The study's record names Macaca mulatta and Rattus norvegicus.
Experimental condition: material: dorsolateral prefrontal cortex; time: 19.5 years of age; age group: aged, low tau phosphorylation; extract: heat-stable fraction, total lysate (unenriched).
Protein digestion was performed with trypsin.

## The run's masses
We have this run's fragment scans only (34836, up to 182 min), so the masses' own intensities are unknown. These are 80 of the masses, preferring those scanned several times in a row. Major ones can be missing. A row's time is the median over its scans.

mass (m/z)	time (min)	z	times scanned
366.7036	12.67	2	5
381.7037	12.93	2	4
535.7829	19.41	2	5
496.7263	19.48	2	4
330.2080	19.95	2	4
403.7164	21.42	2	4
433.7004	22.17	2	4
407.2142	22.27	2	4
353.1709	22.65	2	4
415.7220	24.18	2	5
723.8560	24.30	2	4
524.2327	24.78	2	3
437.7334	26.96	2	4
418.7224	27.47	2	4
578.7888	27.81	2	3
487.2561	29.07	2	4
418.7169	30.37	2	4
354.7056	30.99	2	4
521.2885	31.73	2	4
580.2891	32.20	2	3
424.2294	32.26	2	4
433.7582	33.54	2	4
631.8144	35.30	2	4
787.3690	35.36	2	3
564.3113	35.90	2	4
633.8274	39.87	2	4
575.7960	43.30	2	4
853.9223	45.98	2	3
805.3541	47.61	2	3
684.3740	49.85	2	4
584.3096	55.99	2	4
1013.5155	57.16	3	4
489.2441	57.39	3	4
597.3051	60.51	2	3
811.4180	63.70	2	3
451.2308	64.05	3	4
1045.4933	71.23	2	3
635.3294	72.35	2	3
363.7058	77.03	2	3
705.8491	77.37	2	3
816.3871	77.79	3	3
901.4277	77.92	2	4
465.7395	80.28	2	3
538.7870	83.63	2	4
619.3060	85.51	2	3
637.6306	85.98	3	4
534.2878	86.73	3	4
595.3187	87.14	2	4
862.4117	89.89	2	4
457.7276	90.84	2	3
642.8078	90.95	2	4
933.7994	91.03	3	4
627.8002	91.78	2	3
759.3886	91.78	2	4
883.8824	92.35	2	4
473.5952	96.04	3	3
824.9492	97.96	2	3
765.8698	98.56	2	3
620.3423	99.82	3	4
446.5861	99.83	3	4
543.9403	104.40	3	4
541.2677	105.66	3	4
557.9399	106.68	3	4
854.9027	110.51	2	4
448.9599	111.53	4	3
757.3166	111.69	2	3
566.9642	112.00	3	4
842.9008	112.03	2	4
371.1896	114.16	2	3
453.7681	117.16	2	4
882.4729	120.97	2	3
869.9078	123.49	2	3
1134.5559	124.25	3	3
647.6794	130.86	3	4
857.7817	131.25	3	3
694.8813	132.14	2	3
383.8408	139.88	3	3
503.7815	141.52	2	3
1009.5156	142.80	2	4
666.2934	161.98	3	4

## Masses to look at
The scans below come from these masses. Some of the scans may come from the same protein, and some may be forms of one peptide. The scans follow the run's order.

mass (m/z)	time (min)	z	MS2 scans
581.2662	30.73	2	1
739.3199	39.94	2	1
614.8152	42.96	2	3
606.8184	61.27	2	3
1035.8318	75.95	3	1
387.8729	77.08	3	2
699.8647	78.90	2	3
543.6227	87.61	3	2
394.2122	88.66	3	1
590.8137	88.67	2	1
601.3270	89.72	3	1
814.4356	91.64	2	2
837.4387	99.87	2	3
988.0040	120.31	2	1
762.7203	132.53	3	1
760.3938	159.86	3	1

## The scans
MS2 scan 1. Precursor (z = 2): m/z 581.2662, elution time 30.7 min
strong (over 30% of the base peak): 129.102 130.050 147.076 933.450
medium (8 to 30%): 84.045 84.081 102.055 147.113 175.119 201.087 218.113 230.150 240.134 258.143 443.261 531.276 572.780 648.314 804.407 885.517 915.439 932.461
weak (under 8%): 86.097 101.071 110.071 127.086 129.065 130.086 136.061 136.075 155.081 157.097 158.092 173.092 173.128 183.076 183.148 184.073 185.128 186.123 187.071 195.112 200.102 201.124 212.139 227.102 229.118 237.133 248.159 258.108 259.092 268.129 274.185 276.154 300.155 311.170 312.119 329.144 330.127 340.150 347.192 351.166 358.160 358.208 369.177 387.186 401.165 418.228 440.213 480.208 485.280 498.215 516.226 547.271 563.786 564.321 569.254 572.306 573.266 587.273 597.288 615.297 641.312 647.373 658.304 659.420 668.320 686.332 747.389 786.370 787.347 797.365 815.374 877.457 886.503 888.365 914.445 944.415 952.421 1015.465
Best candidate: EKEEVAEEAQ
Reliability: 99%
Not ruled out: nothing close
Fragment assignments: 147.076 y1, 130.050 y1-NH3, 84.081 imm. K-NH3, 218.113 y2, 230.150 a2, 84.045 imm. E-H2O, 201.087 y2-NH3, 102.055 a1, 240.134 b2-H2O, 258.143 b2, 369.177 b3-H2O, 597.288 b5-H2O, 498.215 b4-H2O, 330.127 y3-NH3, 101.071 imm. Q, 944.415 b8, 516.226 b4, 387.186 b3, 329.144 y3-H2O, 401.165 int(AEEA), 358.160 int(EEV), 815.374 b7, 668.320 b6-H2O, 615.297 b5, 129.065 y1-H2O, 300.155 int(EVA), 340.150 int(EEV-H2O), 686.332 b6, 797.365 b7-H2O, 200.102 y2-H2O, 1015.465 b9

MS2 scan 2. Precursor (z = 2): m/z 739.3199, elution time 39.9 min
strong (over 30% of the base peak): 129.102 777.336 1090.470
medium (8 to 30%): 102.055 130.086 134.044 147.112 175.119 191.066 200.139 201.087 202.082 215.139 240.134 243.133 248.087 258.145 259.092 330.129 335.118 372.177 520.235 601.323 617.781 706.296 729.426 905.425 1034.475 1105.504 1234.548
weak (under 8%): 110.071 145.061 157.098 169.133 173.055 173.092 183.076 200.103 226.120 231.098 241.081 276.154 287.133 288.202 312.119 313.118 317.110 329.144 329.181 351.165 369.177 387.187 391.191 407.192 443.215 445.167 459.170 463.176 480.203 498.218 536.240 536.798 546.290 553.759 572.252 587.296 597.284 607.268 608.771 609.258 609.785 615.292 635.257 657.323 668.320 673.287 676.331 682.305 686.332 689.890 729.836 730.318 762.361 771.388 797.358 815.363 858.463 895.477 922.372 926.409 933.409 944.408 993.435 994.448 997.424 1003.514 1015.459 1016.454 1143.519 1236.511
Compared with scan 1, this peptide measures about 316.11 Da heavier. Shared peaks include scan 1's b2, b3, b5, b6, b7, b8 and b9. Shifted by that mass: scan 1's y1 to 463.176 (y5 here).
Best candidate: EKEEVAEEAQSGGD
Reliability: 99%
Not ruled out: nothing close
Fragment assignments: 191.066 y2, 240.134 b2-H2O, 134.044 y1, 335.118 y4, 102.055 a1, 258.145 b2, 330.129 int(AEE), 248.087 y3, 202.082 int(SGG), 312.119 int(AEE-H2O), 597.284 b5-H2O, 944.408 b8, 369.177 b3-H2O, 668.320 b6-H2O, 445.167 y5-H2O, 498.218 b4-H2O, 797.358 b7-H2O, 572.252 b10(2+), 730.318 parent-H2O(2+), 815.363 b7, 329.144 int(EAQ), 926.409 b8-H2O, 1015.459 b9, 1143.519 b10, 615.292 b5, 463.176 y5, 287.133 int(AQS), 607.268 b11-NH3(2+), 387.187 b3, 317.110 y4-H2O, 686.332 b6, 173.055 y2-H2O
Apparently also in the isolation window: LEEAEKAADESER (2+, m/z 738.84): 175.119 y1, 243.133 b2, 372.177 b3, 391.191 y3, 443.215 b4, 520.235 y4, 635.257 y5, 706.296 y6, 771.388 b7, 777.336 y7, 905.425 y8, 1034.475 y9, 1105.504 y10, 1234.548 y11

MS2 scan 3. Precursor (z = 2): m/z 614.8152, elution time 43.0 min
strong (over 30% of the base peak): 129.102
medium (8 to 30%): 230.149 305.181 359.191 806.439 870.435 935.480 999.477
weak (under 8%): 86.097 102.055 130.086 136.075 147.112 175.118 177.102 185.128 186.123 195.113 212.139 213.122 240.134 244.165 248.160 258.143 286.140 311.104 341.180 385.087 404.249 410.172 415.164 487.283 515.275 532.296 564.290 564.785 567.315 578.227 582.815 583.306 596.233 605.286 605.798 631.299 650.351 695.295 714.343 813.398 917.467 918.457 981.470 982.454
Best candidate: TKEGVM(ox)YVGTK
Reliability: 99%
Not ruled out: nothing close
Fragment assignments: 129.102 y1-H2O, 935.480 y9-CH4SO, 999.477 y9, 230.149 b2, 870.435 y8, 305.181 y3, 806.439 y8-CH4SO, 359.191 b3, 147.112 y1, 212.139 b2-H2O, 917.467 b9-CH4SO, 404.249 y4, 286.140 int(EGV), 981.470 b9, 650.351 y6-CH4SO, 567.315 y5, 714.343 y6, 564.290 y10(2+), 130.086 y1-NH3, 582.815 parent-CH4SO(2+), 341.180 b3-H2O, 213.122 b2-NH3, 248.160 y2, 258.143 b5(2+), 982.454 y9-NH3, 515.275 b5, 136.075 imm. Y, 311.104 int(M(ox)Y), 410.172 int(VM(ox)Y), 487.283 a5, 102.055 imm. E

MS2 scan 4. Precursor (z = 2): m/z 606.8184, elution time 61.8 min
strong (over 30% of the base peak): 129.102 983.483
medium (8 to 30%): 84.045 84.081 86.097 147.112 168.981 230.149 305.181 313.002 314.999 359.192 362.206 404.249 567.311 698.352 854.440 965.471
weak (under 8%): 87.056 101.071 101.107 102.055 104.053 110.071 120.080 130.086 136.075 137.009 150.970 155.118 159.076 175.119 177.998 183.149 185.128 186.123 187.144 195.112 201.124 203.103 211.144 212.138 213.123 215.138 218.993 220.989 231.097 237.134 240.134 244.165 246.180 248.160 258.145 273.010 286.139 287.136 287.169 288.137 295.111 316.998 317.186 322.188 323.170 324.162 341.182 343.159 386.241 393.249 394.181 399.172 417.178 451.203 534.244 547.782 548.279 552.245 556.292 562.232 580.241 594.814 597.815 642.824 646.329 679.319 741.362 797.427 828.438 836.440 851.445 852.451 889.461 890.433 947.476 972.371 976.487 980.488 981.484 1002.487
Compared with scan 3, the neutral mass is about 15.99 Da lighter. Recurring here: scan 3's b2, b3, b5(2+), y1, y2, y3, y4 and y5. Moved by the same mass, divided by the ion's charge: that scan's b9 to 965.471, y6 to 698.352, y8 to 854.440, y9 to 983.483, y10(2+) to 556.292.
Best candidate: TKEGVMYVGTK
Reliability: 99%
Not ruled out: nothing close
Fragment assignments: 129.102 y1-H2O, 983.483 y9, 84.081 imm. K-NH3, 854.440 y8, 230.149 b2, 305.181 y3, 359.192 b3, 147.112 y1, 404.249 y4, 698.352 y6, 567.311 y5, 965.471 b9, 84.045 imm. E-H2O, 286.139 int(EGV), 212.138 b2-H2O, 556.292 y10(2+), 341.182 b3-H2O, 130.086 y1-NH3, 248.160 y2, 213.123 b2-NH3, 797.427 y7, 597.815 parent-H2O(2+), 136.075 imm. Y, 288.137 int(GVM), 386.241 y4-H2O, 102.055 imm. E, 451.203 int(GVMY), 258.145 b5(2+), 548.279 y10-NH3(2+)+i, 101.107 imm. K, 104.053 imm. M, 394.181 int(VMY), 547.782 y10-NH3(2+), 417.178 int(EGVM), 890.433 b8-H2O, 287.169 y3-H2O

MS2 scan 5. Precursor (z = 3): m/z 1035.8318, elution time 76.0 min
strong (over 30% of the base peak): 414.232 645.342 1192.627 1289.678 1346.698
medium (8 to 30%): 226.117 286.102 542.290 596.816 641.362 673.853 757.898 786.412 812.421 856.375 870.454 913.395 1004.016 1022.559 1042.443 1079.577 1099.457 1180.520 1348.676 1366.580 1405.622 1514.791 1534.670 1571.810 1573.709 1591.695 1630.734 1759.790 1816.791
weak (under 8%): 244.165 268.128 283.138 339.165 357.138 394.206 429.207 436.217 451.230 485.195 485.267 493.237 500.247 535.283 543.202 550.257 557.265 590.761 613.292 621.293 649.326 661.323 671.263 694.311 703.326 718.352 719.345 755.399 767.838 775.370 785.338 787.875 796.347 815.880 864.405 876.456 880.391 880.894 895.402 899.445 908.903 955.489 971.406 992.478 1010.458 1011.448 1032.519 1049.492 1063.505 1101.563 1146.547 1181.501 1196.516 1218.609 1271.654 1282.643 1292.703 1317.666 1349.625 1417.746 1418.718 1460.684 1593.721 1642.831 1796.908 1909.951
Best candidate: unknown

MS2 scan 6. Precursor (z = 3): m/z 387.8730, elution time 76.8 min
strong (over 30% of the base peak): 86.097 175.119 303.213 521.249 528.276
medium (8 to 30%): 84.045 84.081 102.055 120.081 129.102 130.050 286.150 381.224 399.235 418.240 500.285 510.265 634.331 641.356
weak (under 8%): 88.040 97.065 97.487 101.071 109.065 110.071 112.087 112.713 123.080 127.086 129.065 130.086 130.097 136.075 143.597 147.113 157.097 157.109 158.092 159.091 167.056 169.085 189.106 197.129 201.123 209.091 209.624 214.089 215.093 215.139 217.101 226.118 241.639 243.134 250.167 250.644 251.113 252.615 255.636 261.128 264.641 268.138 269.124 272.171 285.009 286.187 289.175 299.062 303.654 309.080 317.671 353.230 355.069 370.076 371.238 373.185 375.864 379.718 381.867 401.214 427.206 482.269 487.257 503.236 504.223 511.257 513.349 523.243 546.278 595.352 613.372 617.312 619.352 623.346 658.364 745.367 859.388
Best candidate: none found

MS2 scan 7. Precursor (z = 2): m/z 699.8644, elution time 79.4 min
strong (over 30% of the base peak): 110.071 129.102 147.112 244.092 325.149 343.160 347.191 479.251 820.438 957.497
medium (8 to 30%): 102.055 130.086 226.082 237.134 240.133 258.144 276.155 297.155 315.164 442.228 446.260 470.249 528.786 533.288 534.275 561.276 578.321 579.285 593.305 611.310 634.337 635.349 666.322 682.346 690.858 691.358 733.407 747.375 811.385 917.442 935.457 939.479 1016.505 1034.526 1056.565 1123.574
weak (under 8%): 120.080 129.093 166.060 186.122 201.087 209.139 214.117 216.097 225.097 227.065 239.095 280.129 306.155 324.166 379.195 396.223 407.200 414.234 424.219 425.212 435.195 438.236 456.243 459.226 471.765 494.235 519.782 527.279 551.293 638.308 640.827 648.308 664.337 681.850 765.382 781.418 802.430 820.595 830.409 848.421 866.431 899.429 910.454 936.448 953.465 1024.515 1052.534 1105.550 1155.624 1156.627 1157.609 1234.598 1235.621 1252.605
Best candidate: ENVVHSVTSVAEK
Reliability: 99%
Not ruled out: nothing close
Fragment assignments: 957.497 y9, 820.438 y8, 244.092 b2, 343.160 b3, 147.112 y1, 129.102 y1-H2O, 479.251 y9(2+), 110.071 imm. H, 347.191 y3, 325.149 b3-H2O, 1056.565 y10, 258.144 y2-H2O, 634.337 y6, 130.086 y1-NH3, 691.358 parent-H2O(2+)+i, 226.082 b2-H2O, 733.407 y7, 276.155 y2, 690.858 parent-H2O(2+), 579.285 b5, 533.288 y5, 102.055 a1, 1123.574 b11, 1034.526 b10-H2O, 935.457 b9-H2O, 747.375 b7-H2O, 939.479 y9-H2O, 470.249 y9-H2O(2+), 442.228 b4, 528.786 y10(2+), 561.276 b5-H2O, 446.260 y4, 666.322 b6, 315.164 a3, 237.134 int(VH), 578.321 y11(2+), 1252.605 b12, 551.293 a5, 648.308 b6-H2O, 866.431 b8, 1105.550 b11-H2O, 765.382 b7, 225.097 int(HS), 848.421 b8-H2O, 201.087 int(AE), 953.465 b9, 519.782 y10-H2O(2+), 425.212 int(HSVT), 324.166 int(VHS), 209.139 int(VH-CO), 424.219 b4-H2O, 1052.534 b10, 414.234 a4, 1156.627 y11+i, 216.097 a2, 1234.598 b12-H2O, 214.117 int(NV), 227.065 b2-NH3, 802.430 y8-H2O, 306.155 int(VHS-H2O), 1155.624 y11, 186.122 int(NV-CO)

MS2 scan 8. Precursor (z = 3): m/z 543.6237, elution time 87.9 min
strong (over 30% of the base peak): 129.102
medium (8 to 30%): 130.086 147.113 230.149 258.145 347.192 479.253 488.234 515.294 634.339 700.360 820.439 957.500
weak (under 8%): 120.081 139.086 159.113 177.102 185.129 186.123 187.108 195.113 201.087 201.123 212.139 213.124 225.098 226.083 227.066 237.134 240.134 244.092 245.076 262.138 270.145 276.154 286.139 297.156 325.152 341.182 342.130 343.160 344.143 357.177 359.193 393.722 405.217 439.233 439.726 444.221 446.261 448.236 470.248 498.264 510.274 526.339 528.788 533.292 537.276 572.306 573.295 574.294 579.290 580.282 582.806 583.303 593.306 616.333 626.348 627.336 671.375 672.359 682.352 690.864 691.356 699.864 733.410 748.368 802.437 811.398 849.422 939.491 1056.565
Best candidate: TKENVVHSVTSVAEK selected as M+1
Reliability: 80%
Not ruled out: TKEN(deam)VVHSVTSVAEK (10%)
Fragment assignments for the leading candidate: 129.102 y1-H2O, 820.439 y8, 147.113 y1, 957.500 y9, 130.086 y1-NH3, 634.339 y6, 230.149 b2, 700.360 y13(2+)+i, 479.253 y9(2+), 258.145 y2-H2O, 347.192 y3, 733.410 y7, 699.864 y13(2+), 691.356 y13-NH3(2+), 212.139 b2-H2O, 244.092 int(EN), 276.154 y2, 533.292 y5, 343.160 int(ENV), 616.333 y6-H2O, 1056.565 y10, 671.375 b6, 583.303 b11-H2O(2+)+i, 470.248 y9-H2O(2+), 690.864 y13-H2O(2+), 359.193 b3, 213.124 b2-NH3, 939.491 y9-H2O, 341.182 b3-H2O, 325.152 int(ENV-H2O), 802.437 y8-H2O, 528.788 y10(2+), 446.261 y4, 582.806 b11-H2O(2+), 572.306 b5, 225.098 int(HS), 439.726 b8-NH3(2+), 187.108 int(SV), 201.087 int(AE), 201.123 int(VT), 439.233 b8-H2O(2+), 159.113 int(SV-CO), 237.134 int(VH), 226.083 int(EN-H2O), 448.236 b8(2+)

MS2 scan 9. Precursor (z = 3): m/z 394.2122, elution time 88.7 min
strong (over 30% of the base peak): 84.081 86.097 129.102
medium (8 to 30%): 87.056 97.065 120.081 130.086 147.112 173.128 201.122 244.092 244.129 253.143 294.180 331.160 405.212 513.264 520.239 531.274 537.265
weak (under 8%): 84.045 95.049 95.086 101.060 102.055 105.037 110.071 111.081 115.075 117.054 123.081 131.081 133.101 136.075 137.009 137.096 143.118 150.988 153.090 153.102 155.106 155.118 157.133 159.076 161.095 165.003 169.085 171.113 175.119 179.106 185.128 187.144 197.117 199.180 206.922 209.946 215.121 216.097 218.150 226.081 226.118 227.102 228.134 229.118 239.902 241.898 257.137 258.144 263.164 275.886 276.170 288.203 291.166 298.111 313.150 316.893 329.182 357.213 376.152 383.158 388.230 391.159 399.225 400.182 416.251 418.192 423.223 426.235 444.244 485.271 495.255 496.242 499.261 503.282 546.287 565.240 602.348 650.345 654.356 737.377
Best candidate: KDSLSINEFK
Reliability: 99%
Not ruled out: nothing close
Fragment assignments: 86.097 imm. L/I, 84.081 imm. K-NH3, 129.102 y1-H2O, 537.265 y4, 294.180 y2, 120.081 imm. F, 147.112 y1, 244.129 b2, 331.160 b3, 244.092 int(NE), 130.086 y1-NH3, 513.264 b5-H2O, 531.274 b5, 201.122 int(SL), 520.239 y4-NH3, 173.128 int(SL-CO), 87.056 imm. N, 405.212 y3-H2O, 313.150 b3-H2O, 84.045 imm. E-H2O, 650.345 y5, 444.244 b4, 102.055 imm. E, 391.159 int(NEF), 226.118 b2-H2O, 423.223 y3, 216.097 int(NE-CO), 503.282 a5, 426.235 b4-H2O, 276.170 y2-H2O, 226.081 int(NE-H2O), 227.102 b2-NH3, 737.377 y6, 228.134 int(IN), 257.137 b5-H2O(2+), 416.251 a4

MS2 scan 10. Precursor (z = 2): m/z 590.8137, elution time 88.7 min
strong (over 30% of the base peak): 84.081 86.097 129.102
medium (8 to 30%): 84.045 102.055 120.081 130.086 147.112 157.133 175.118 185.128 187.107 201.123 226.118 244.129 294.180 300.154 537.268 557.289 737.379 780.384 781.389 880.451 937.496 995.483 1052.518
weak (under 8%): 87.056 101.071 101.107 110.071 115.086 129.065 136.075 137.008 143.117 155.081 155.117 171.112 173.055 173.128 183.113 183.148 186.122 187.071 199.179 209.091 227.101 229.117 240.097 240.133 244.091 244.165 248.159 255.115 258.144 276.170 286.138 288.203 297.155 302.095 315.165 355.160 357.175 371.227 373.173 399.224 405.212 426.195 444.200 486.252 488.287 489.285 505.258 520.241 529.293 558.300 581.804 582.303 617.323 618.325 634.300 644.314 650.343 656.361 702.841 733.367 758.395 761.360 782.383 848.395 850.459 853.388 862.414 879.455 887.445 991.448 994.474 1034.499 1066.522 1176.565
The same neutral mass as scan 9, at another charge and at about the same time. Shared peaks include that scan's b2, y1, y2, y4, y5 and y6.
Best candidate: KDSLSINEFK
Reliability: 99%
Not ruled out: nothing close
Fragment assignments: 84.081 imm. K-NH3, 129.102 y1-H2O, 86.097 imm. L/I, 147.112 y1, 120.081 imm. F, 294.180 y2, 1052.518 y9, 937.496 y8, 102.055 imm. E, 737.379 y6, 130.086 y1-NH3, 84.045 imm. E-H2O, 226.118 b2-H2O, 537.268 y4, 244.129 b2, 582.303 parent-NH3(2+), 887.445 b8, 101.107 a1, 87.056 imm. N, 650.343 y5, 227.101 b2-NH3, 850.459 y7, 758.395 b7, 581.804 parent-H2O(2+), 405.212 y3-H2O, 520.241 y4-NH3, 276.170 y2-H2O, 1034.499 b9, 315.165 int(SIN), 357.175 int(INE), 297.155 int(SIN-H2O)

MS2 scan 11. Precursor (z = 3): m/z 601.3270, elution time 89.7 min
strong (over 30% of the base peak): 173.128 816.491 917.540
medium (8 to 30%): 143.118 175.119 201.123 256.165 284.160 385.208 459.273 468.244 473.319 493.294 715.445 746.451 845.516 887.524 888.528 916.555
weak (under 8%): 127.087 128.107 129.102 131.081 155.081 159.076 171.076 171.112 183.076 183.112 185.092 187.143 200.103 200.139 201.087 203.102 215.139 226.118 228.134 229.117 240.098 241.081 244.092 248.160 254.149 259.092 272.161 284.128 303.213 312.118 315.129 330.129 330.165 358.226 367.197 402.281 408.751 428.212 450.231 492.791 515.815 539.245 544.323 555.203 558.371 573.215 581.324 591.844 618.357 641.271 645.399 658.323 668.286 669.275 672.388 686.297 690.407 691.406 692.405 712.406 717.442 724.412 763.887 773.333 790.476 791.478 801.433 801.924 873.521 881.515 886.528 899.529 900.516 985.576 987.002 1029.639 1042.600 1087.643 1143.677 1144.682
Best candidate: TVEEAENIAVTSGVVRK
Reliability: 99%
Not ruled out: nothing close
Fragment assignments: 173.128 a2, 916.555 y9, 256.165 int(GVV), 746.451 y7, 845.516 y8, 201.123 b2, 129.102 y1-H2O, 645.399 y6, 272.161 int(AVT), 303.213 y2, 558.371 y5, 402.281 y3, 312.118 int(EEA-H2O), 315.129 int(AEN), 254.149 int(AVT-H2O), 1029.639 y10, 1144.682 y11+i, 1143.677 y11, 899.529 y9-NH3, 773.333 b7, 330.165 b3, 801.433 y15(2+), 330.129 int(EEA), 672.388 y13(2+), 641.271 b6-H2O, 183.112 b2-H2O, 428.212 int(AENI)

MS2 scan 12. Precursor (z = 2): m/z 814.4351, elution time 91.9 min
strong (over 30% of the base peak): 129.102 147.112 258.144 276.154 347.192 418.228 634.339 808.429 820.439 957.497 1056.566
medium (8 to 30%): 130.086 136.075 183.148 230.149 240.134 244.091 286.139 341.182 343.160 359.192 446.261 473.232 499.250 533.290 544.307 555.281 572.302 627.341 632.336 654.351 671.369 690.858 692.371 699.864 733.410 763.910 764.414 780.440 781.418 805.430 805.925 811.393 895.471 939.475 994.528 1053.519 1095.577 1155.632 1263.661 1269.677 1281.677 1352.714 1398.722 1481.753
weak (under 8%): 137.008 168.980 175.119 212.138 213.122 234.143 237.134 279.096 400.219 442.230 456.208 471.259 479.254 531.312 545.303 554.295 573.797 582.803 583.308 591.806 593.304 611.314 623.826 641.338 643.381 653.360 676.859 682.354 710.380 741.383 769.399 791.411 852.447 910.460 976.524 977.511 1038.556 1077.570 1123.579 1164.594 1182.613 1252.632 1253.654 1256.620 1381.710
Relative to scan 7, this peptide measures about 229.14 Da heavier. Shared peaks include that scan's y5, y6, y7, y8, y9, y9(2+), y10 and y11. Moved by the same mass: scan 7's b2 to 473.232 (b4 here), b3 to 572.302 (b5 here), b4 to 671.369 (b6 here), b5 to 808.429 (b7 here), b7 to 994.528 (b9 here).
Best candidate: TKENVVHSVTSVAEK
Reliability: 99%
Not ruled out: nothing close
Fragment assignments: 957.497 y9, 1056.566 y10, 129.102 y1-H2O, 820.439 y8, 347.192 y3, 147.112 y1, 808.429 b7, 258.144 y2-H2O, 276.154 y2, 634.339 y6, 572.302 b5, 671.369 b6, 805.925 parent-NH3(2+), 230.149 b2, 699.864 y13(2+), 359.192 b3, 1269.677 y12, 130.086 y1-NH3, 1398.722 y13, 533.290 y5, 1352.714 b13, 994.528 b9, 805.430 parent-H2O(2+), 343.160 int(ENV), 544.307 a5, 1281.677 b12, 733.410 y7, 1155.632 y11, 1263.661 b12-H2O, 1481.753 b14, 446.261 y4, 1095.577 b10, 632.336 b12-H2O(2+), 341.182 b3-H2O, 780.440 a7, 555.281 b5-NH3, 473.232 b4, 764.414 y14(2+)+i, 763.910 y14(2+), 244.091 int(EN), 690.858 y13-H2O(2+), 676.859 b13(2+), 583.308 b11-H2O(2+)+i, 591.806 b11(2+), 741.383 b14(2+), 456.208 b4-NH3, 582.803 b11-H2O(2+), 1182.613 b11, 641.338 b12(2+), 212.138 b2-H2O, 1038.556 y10-H2O, 237.134 int(VH), 1077.570 b10-H2O, 1164.594 b11-H2O, 479.254 y9(2+), 653.360 b6-H2O, 977.511 b9-NH3, 976.524 b9-H2O, 442.230 int(ENVV), 554.295 b5-H2O, 213.122 b2-NH3
Apparently also in the isolation window: YDSPINSASYIPSSK (2+, m/z 814.89): 234.143 y2, 279.096 b2, 418.228 y4, 531.312 y5, 852.447 y8, 939.475 y9, 1053.519 y10

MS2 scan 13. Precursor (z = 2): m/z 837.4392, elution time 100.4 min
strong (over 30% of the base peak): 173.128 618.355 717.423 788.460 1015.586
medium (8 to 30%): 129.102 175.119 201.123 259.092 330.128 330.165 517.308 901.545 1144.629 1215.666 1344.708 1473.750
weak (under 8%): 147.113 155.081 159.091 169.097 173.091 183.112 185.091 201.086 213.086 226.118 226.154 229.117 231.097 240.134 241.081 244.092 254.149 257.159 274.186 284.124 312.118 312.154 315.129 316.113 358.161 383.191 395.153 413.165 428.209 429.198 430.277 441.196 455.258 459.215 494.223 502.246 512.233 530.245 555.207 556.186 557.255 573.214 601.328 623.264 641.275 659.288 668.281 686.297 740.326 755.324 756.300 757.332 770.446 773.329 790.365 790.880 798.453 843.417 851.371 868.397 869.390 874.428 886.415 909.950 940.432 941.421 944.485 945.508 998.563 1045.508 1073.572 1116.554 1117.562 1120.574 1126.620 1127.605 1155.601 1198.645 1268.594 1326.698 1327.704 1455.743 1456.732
Against scan 11, the neutral mass is about 128.10 Da lighter. Shared peaks include that scan's b2, b3 and b7. Shifted by that mass: that scan's y2 to 175.119 (y1 here), y3 to 274.186 (y2 here), y5 to 430.277 (y4 here), y6 to 517.308 (y5 here), y7 to 618.355 (y6 here).
Best candidate: TVEEAENIAVTSGVVR
Reliability: 99%
Not ruled out: nothing close
Fragment assignments: 788.460 y8, 618.355 y6, 173.128 a2, 1015.586 y10, 717.423 y7, 1144.629 y11, 901.545 y9, 201.123 b2, 1215.666 y12, 1473.750 y14, 1344.708 y13, 517.308 y5, 330.128 int(EEA), 330.165 b3, 175.119 y1, 259.092 int(EE), 430.277 y4, 886.415 b8, 312.118 int(EEA-H2O), 201.086 int(EA), 512.233 b5-H2O, 274.186 y2, 641.275 b6-H2O, 756.300 b7-NH3, 530.245 b5, 659.288 b6, 241.081 int(EE-H2O), 773.329 b7, 315.129 int(AEN), 1456.732 y14-NH3, 1327.704 y13-H2O+i, 231.097 int(EE-CO), 869.390 b8-NH3, 312.154 b3-H2O, 1127.605 y11-NH3, 229.117 int(VE), 868.397 b8-H2O, 183.112 b2-H2O, 441.196 b4-H2O, 1326.698 y13-H2O, 1455.743 y14-H2O, 1198.645 y12-NH3, 173.091 int(EA-CO), 998.563 y10-NH3, 358.161 int(VEE), 244.092 int(EN), 755.324 b7-H2O, 1126.620 y11-H2O, 940.432 b9-NH3, 429.198 int(VEEA), 502.246 a5, 770.446 y8-H2O, 257.159 y2-NH3, 601.328 y6-NH3

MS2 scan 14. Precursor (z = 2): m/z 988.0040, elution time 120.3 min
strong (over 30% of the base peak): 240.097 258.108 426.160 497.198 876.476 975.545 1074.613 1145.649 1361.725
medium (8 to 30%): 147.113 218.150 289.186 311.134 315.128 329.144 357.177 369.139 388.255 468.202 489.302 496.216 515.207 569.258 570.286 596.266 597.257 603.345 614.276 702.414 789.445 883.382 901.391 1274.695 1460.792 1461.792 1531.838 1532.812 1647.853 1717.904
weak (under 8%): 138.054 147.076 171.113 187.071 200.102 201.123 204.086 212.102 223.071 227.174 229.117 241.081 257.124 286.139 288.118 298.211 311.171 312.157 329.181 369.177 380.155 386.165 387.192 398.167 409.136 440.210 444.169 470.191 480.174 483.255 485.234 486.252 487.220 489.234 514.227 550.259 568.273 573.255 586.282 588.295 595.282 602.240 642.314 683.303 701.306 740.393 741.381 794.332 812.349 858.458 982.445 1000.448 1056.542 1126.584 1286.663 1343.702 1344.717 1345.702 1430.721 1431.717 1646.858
Best candidate: EQAN(deam)AVSEAVVSSVNTVAAK
Reliability: 99%
Not ruled out: nothing close
Fragment assignments: 1361.725 y14, 975.545 y10, 876.476 y9, 240.097 b2-H2O, 1145.649 y12, 426.160 b4-H2O, 497.198 b5-H2O, 1074.613 y11, 258.108 b2, 289.186 y3, 1461.792 y15+i, 311.134 b3-H2O, 1460.792 y15, 789.445 y8, 1274.695 y13, 596.266 b6-H2O, 603.345 y6, 515.207 b5, 614.276 b6, 329.144 b3, 901.391 b9, 883.382 b9-H2O, 1531.838 y16, 357.177 int(AN(deam)AV), 489.302 y5, 388.255 y4, 1717.904 y18, 702.414 y7, 218.150 y2, 1647.853 y17+i, 315.128 int(QAN(deam)), 147.113 y1, 1344.717 y14-H2O+i, 1646.858 y17, 1000.448 b10, 586.282 a6, 444.169 b4, 1343.702 y14-H2O, 187.071 int(AN(deam)), 683.303 b7-H2O, 241.081 b2-NH3, 386.165 int(QAN(deam)A), 288.118 int(SEA), 200.102 int(QA), 982.445 b10-H2O, 171.113 int(AV), 858.458 y9-H2O, 701.306 b7, 201.123 y2-NH3, 286.139 int(N(deam)AV)

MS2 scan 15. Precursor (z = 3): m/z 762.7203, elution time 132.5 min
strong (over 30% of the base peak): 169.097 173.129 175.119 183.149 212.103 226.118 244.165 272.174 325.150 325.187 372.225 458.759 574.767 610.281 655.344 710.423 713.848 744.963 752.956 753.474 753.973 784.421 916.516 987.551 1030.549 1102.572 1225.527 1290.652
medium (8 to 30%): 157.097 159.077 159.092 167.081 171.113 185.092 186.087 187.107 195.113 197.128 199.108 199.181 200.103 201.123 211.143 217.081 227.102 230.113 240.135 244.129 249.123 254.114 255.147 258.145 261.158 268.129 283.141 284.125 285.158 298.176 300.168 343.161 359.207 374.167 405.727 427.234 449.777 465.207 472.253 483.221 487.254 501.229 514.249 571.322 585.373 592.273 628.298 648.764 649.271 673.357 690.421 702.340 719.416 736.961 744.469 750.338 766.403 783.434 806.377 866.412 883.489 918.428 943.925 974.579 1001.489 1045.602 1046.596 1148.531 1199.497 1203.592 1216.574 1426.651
Best candidate: SAPSSAPSTPLSTDAPEFLSVPK
Reliability: 90%
Not ruled out: nothing close
Fragment assignments: 244.165 y2, 916.516 y8, 458.759 y8(2+), 272.174 y5(2+), 1290.652 y12, 987.551 y9, 1102.572 y10, 325.150 b4-H2O, 483.221 b6-H2O, 690.421 y6, 159.077 b2, 487.254 int(PEFL), 284.125 int(DAP), 343.161 b4, 673.357 int(PEFLSV), 501.229 b6, 298.176 int(PLS), 514.249 int(PLSTD)

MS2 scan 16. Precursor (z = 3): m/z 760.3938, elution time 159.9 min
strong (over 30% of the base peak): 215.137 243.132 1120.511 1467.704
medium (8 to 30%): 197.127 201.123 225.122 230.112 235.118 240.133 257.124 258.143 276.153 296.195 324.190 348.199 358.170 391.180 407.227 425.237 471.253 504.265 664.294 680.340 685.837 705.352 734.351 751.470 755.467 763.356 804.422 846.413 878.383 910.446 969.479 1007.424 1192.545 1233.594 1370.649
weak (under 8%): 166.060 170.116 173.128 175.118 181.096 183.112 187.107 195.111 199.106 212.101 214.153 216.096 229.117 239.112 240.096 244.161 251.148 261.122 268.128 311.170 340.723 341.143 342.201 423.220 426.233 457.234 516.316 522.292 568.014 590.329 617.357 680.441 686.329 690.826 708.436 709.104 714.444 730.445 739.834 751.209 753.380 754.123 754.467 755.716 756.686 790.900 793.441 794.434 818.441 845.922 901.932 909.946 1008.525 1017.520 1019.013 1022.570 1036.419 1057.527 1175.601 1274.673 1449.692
Best candidate: ELVTQQLPHLLEDVGCLDEK
Reliability: 99%
Not ruled out: nothing close
Fragment assignments: 215.137 a2, 243.132 b2, 1467.704 y13, 1120.511 y10, 235.118 int(PH), 258.143 y2-H2O, 734.351 y13(2+), 358.170 int(TQQ), 664.294 y6, 230.112 int(TQ), 276.153 y2, 763.356 y7, 1233.594 y11, 1007.424 y9, 969.479 y17(2+), 225.122 b2-H2O, 878.383 y8, 910.446 y16-NH3(2+), 846.413 y15-NH3(2+), 201.123 int(VT), 324.190 b3-H2O, 425.237 b4-H2O, 705.352 int(PHLLED), 391.180 y3, 685.837 y12(2+), 257.124 int(QQ), 1370.649 y12, 504.265 y4, 471.253 int(TQQL), 348.199 int(LPH), 212.101 int(TQ-H2O), 1019.013 y18(2+), 457.234 int(VTQQ), 1449.692 y13-H2O, 590.329 int(PHLLE), 790.900 y14(2+), 794.434 b7-H2O, 845.922 y15-H2O(2+), 909.946 y16-H2O(2+), 183.112 int(VT-H2O), 173.128 int(VT-CO), 342.201 b3, 229.117 int(LD), 251.148 int(HL)

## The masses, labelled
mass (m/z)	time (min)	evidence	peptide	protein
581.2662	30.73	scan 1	EKEEVAEEAQ	Gamma-synuclein (A0A8J8XDQ0)
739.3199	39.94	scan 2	EKEEVAEEAQSGGD	Gamma-synuclein (A0A8J8XDQ0)
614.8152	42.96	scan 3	TKEGVM(ox)YVGTK	Gamma-synuclein (A0A8J8XDQ0)
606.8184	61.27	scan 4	TKEGVMYVGTK	Gamma-synuclein (A0A8J8XDQ0)
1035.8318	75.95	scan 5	unlabelled	-
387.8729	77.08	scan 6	unlabelled	-
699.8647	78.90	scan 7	ENVVHSVTSVAEK	Gamma-synuclein (A0A8J8XDQ0)
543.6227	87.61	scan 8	TKENVVHSVTSVAEK selected as M+1 (uncertain)	Gamma-synuclein (A0A8J8XDQ0)
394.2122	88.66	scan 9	KDSLSINEFK	S100A13
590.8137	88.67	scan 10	KDSLSINEFK	S100A13
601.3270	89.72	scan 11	TVEEAENIAVTSGVVRK	Gamma-synuclein (A0A8J8XDQ0)
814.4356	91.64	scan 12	TKENVVHSVTSVAEK	Gamma-synuclein (A0A8J8XDQ0)
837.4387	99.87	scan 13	TVEEAENIAVTSGVVR	Gamma-synuclein (A0A8J8XDQ0)
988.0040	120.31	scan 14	EQAN(deam)AVSEAVVSSVNTVAAK	Gamma-synuclein (A0A8J8XDQ0)
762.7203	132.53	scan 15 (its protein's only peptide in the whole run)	SAPSSAPSTPLSTDAPEFLSVPK	Cytoplasmic phosphatidylinositol transfer protein 1 (G7NJB5) (rests on one peptide)
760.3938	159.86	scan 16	ELVTQQLPHLLEDVGCLDEK	S100A13

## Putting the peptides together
- Scans 1, 2, 3, 4, 7, 8, 11, 12, 13 and 14: 8 peptides of Gamma-synuclein (EGK_19662, A0A8J8XDQ0). These scans cover residues 33-58, 61-97 and 114-127 of its 127 residues.
- Scans 9, 10 and 16: 2 peptides of Protein S100-A13 (S100A13, G7MDR8). These scans cover residues 30-59 of its 98 residues.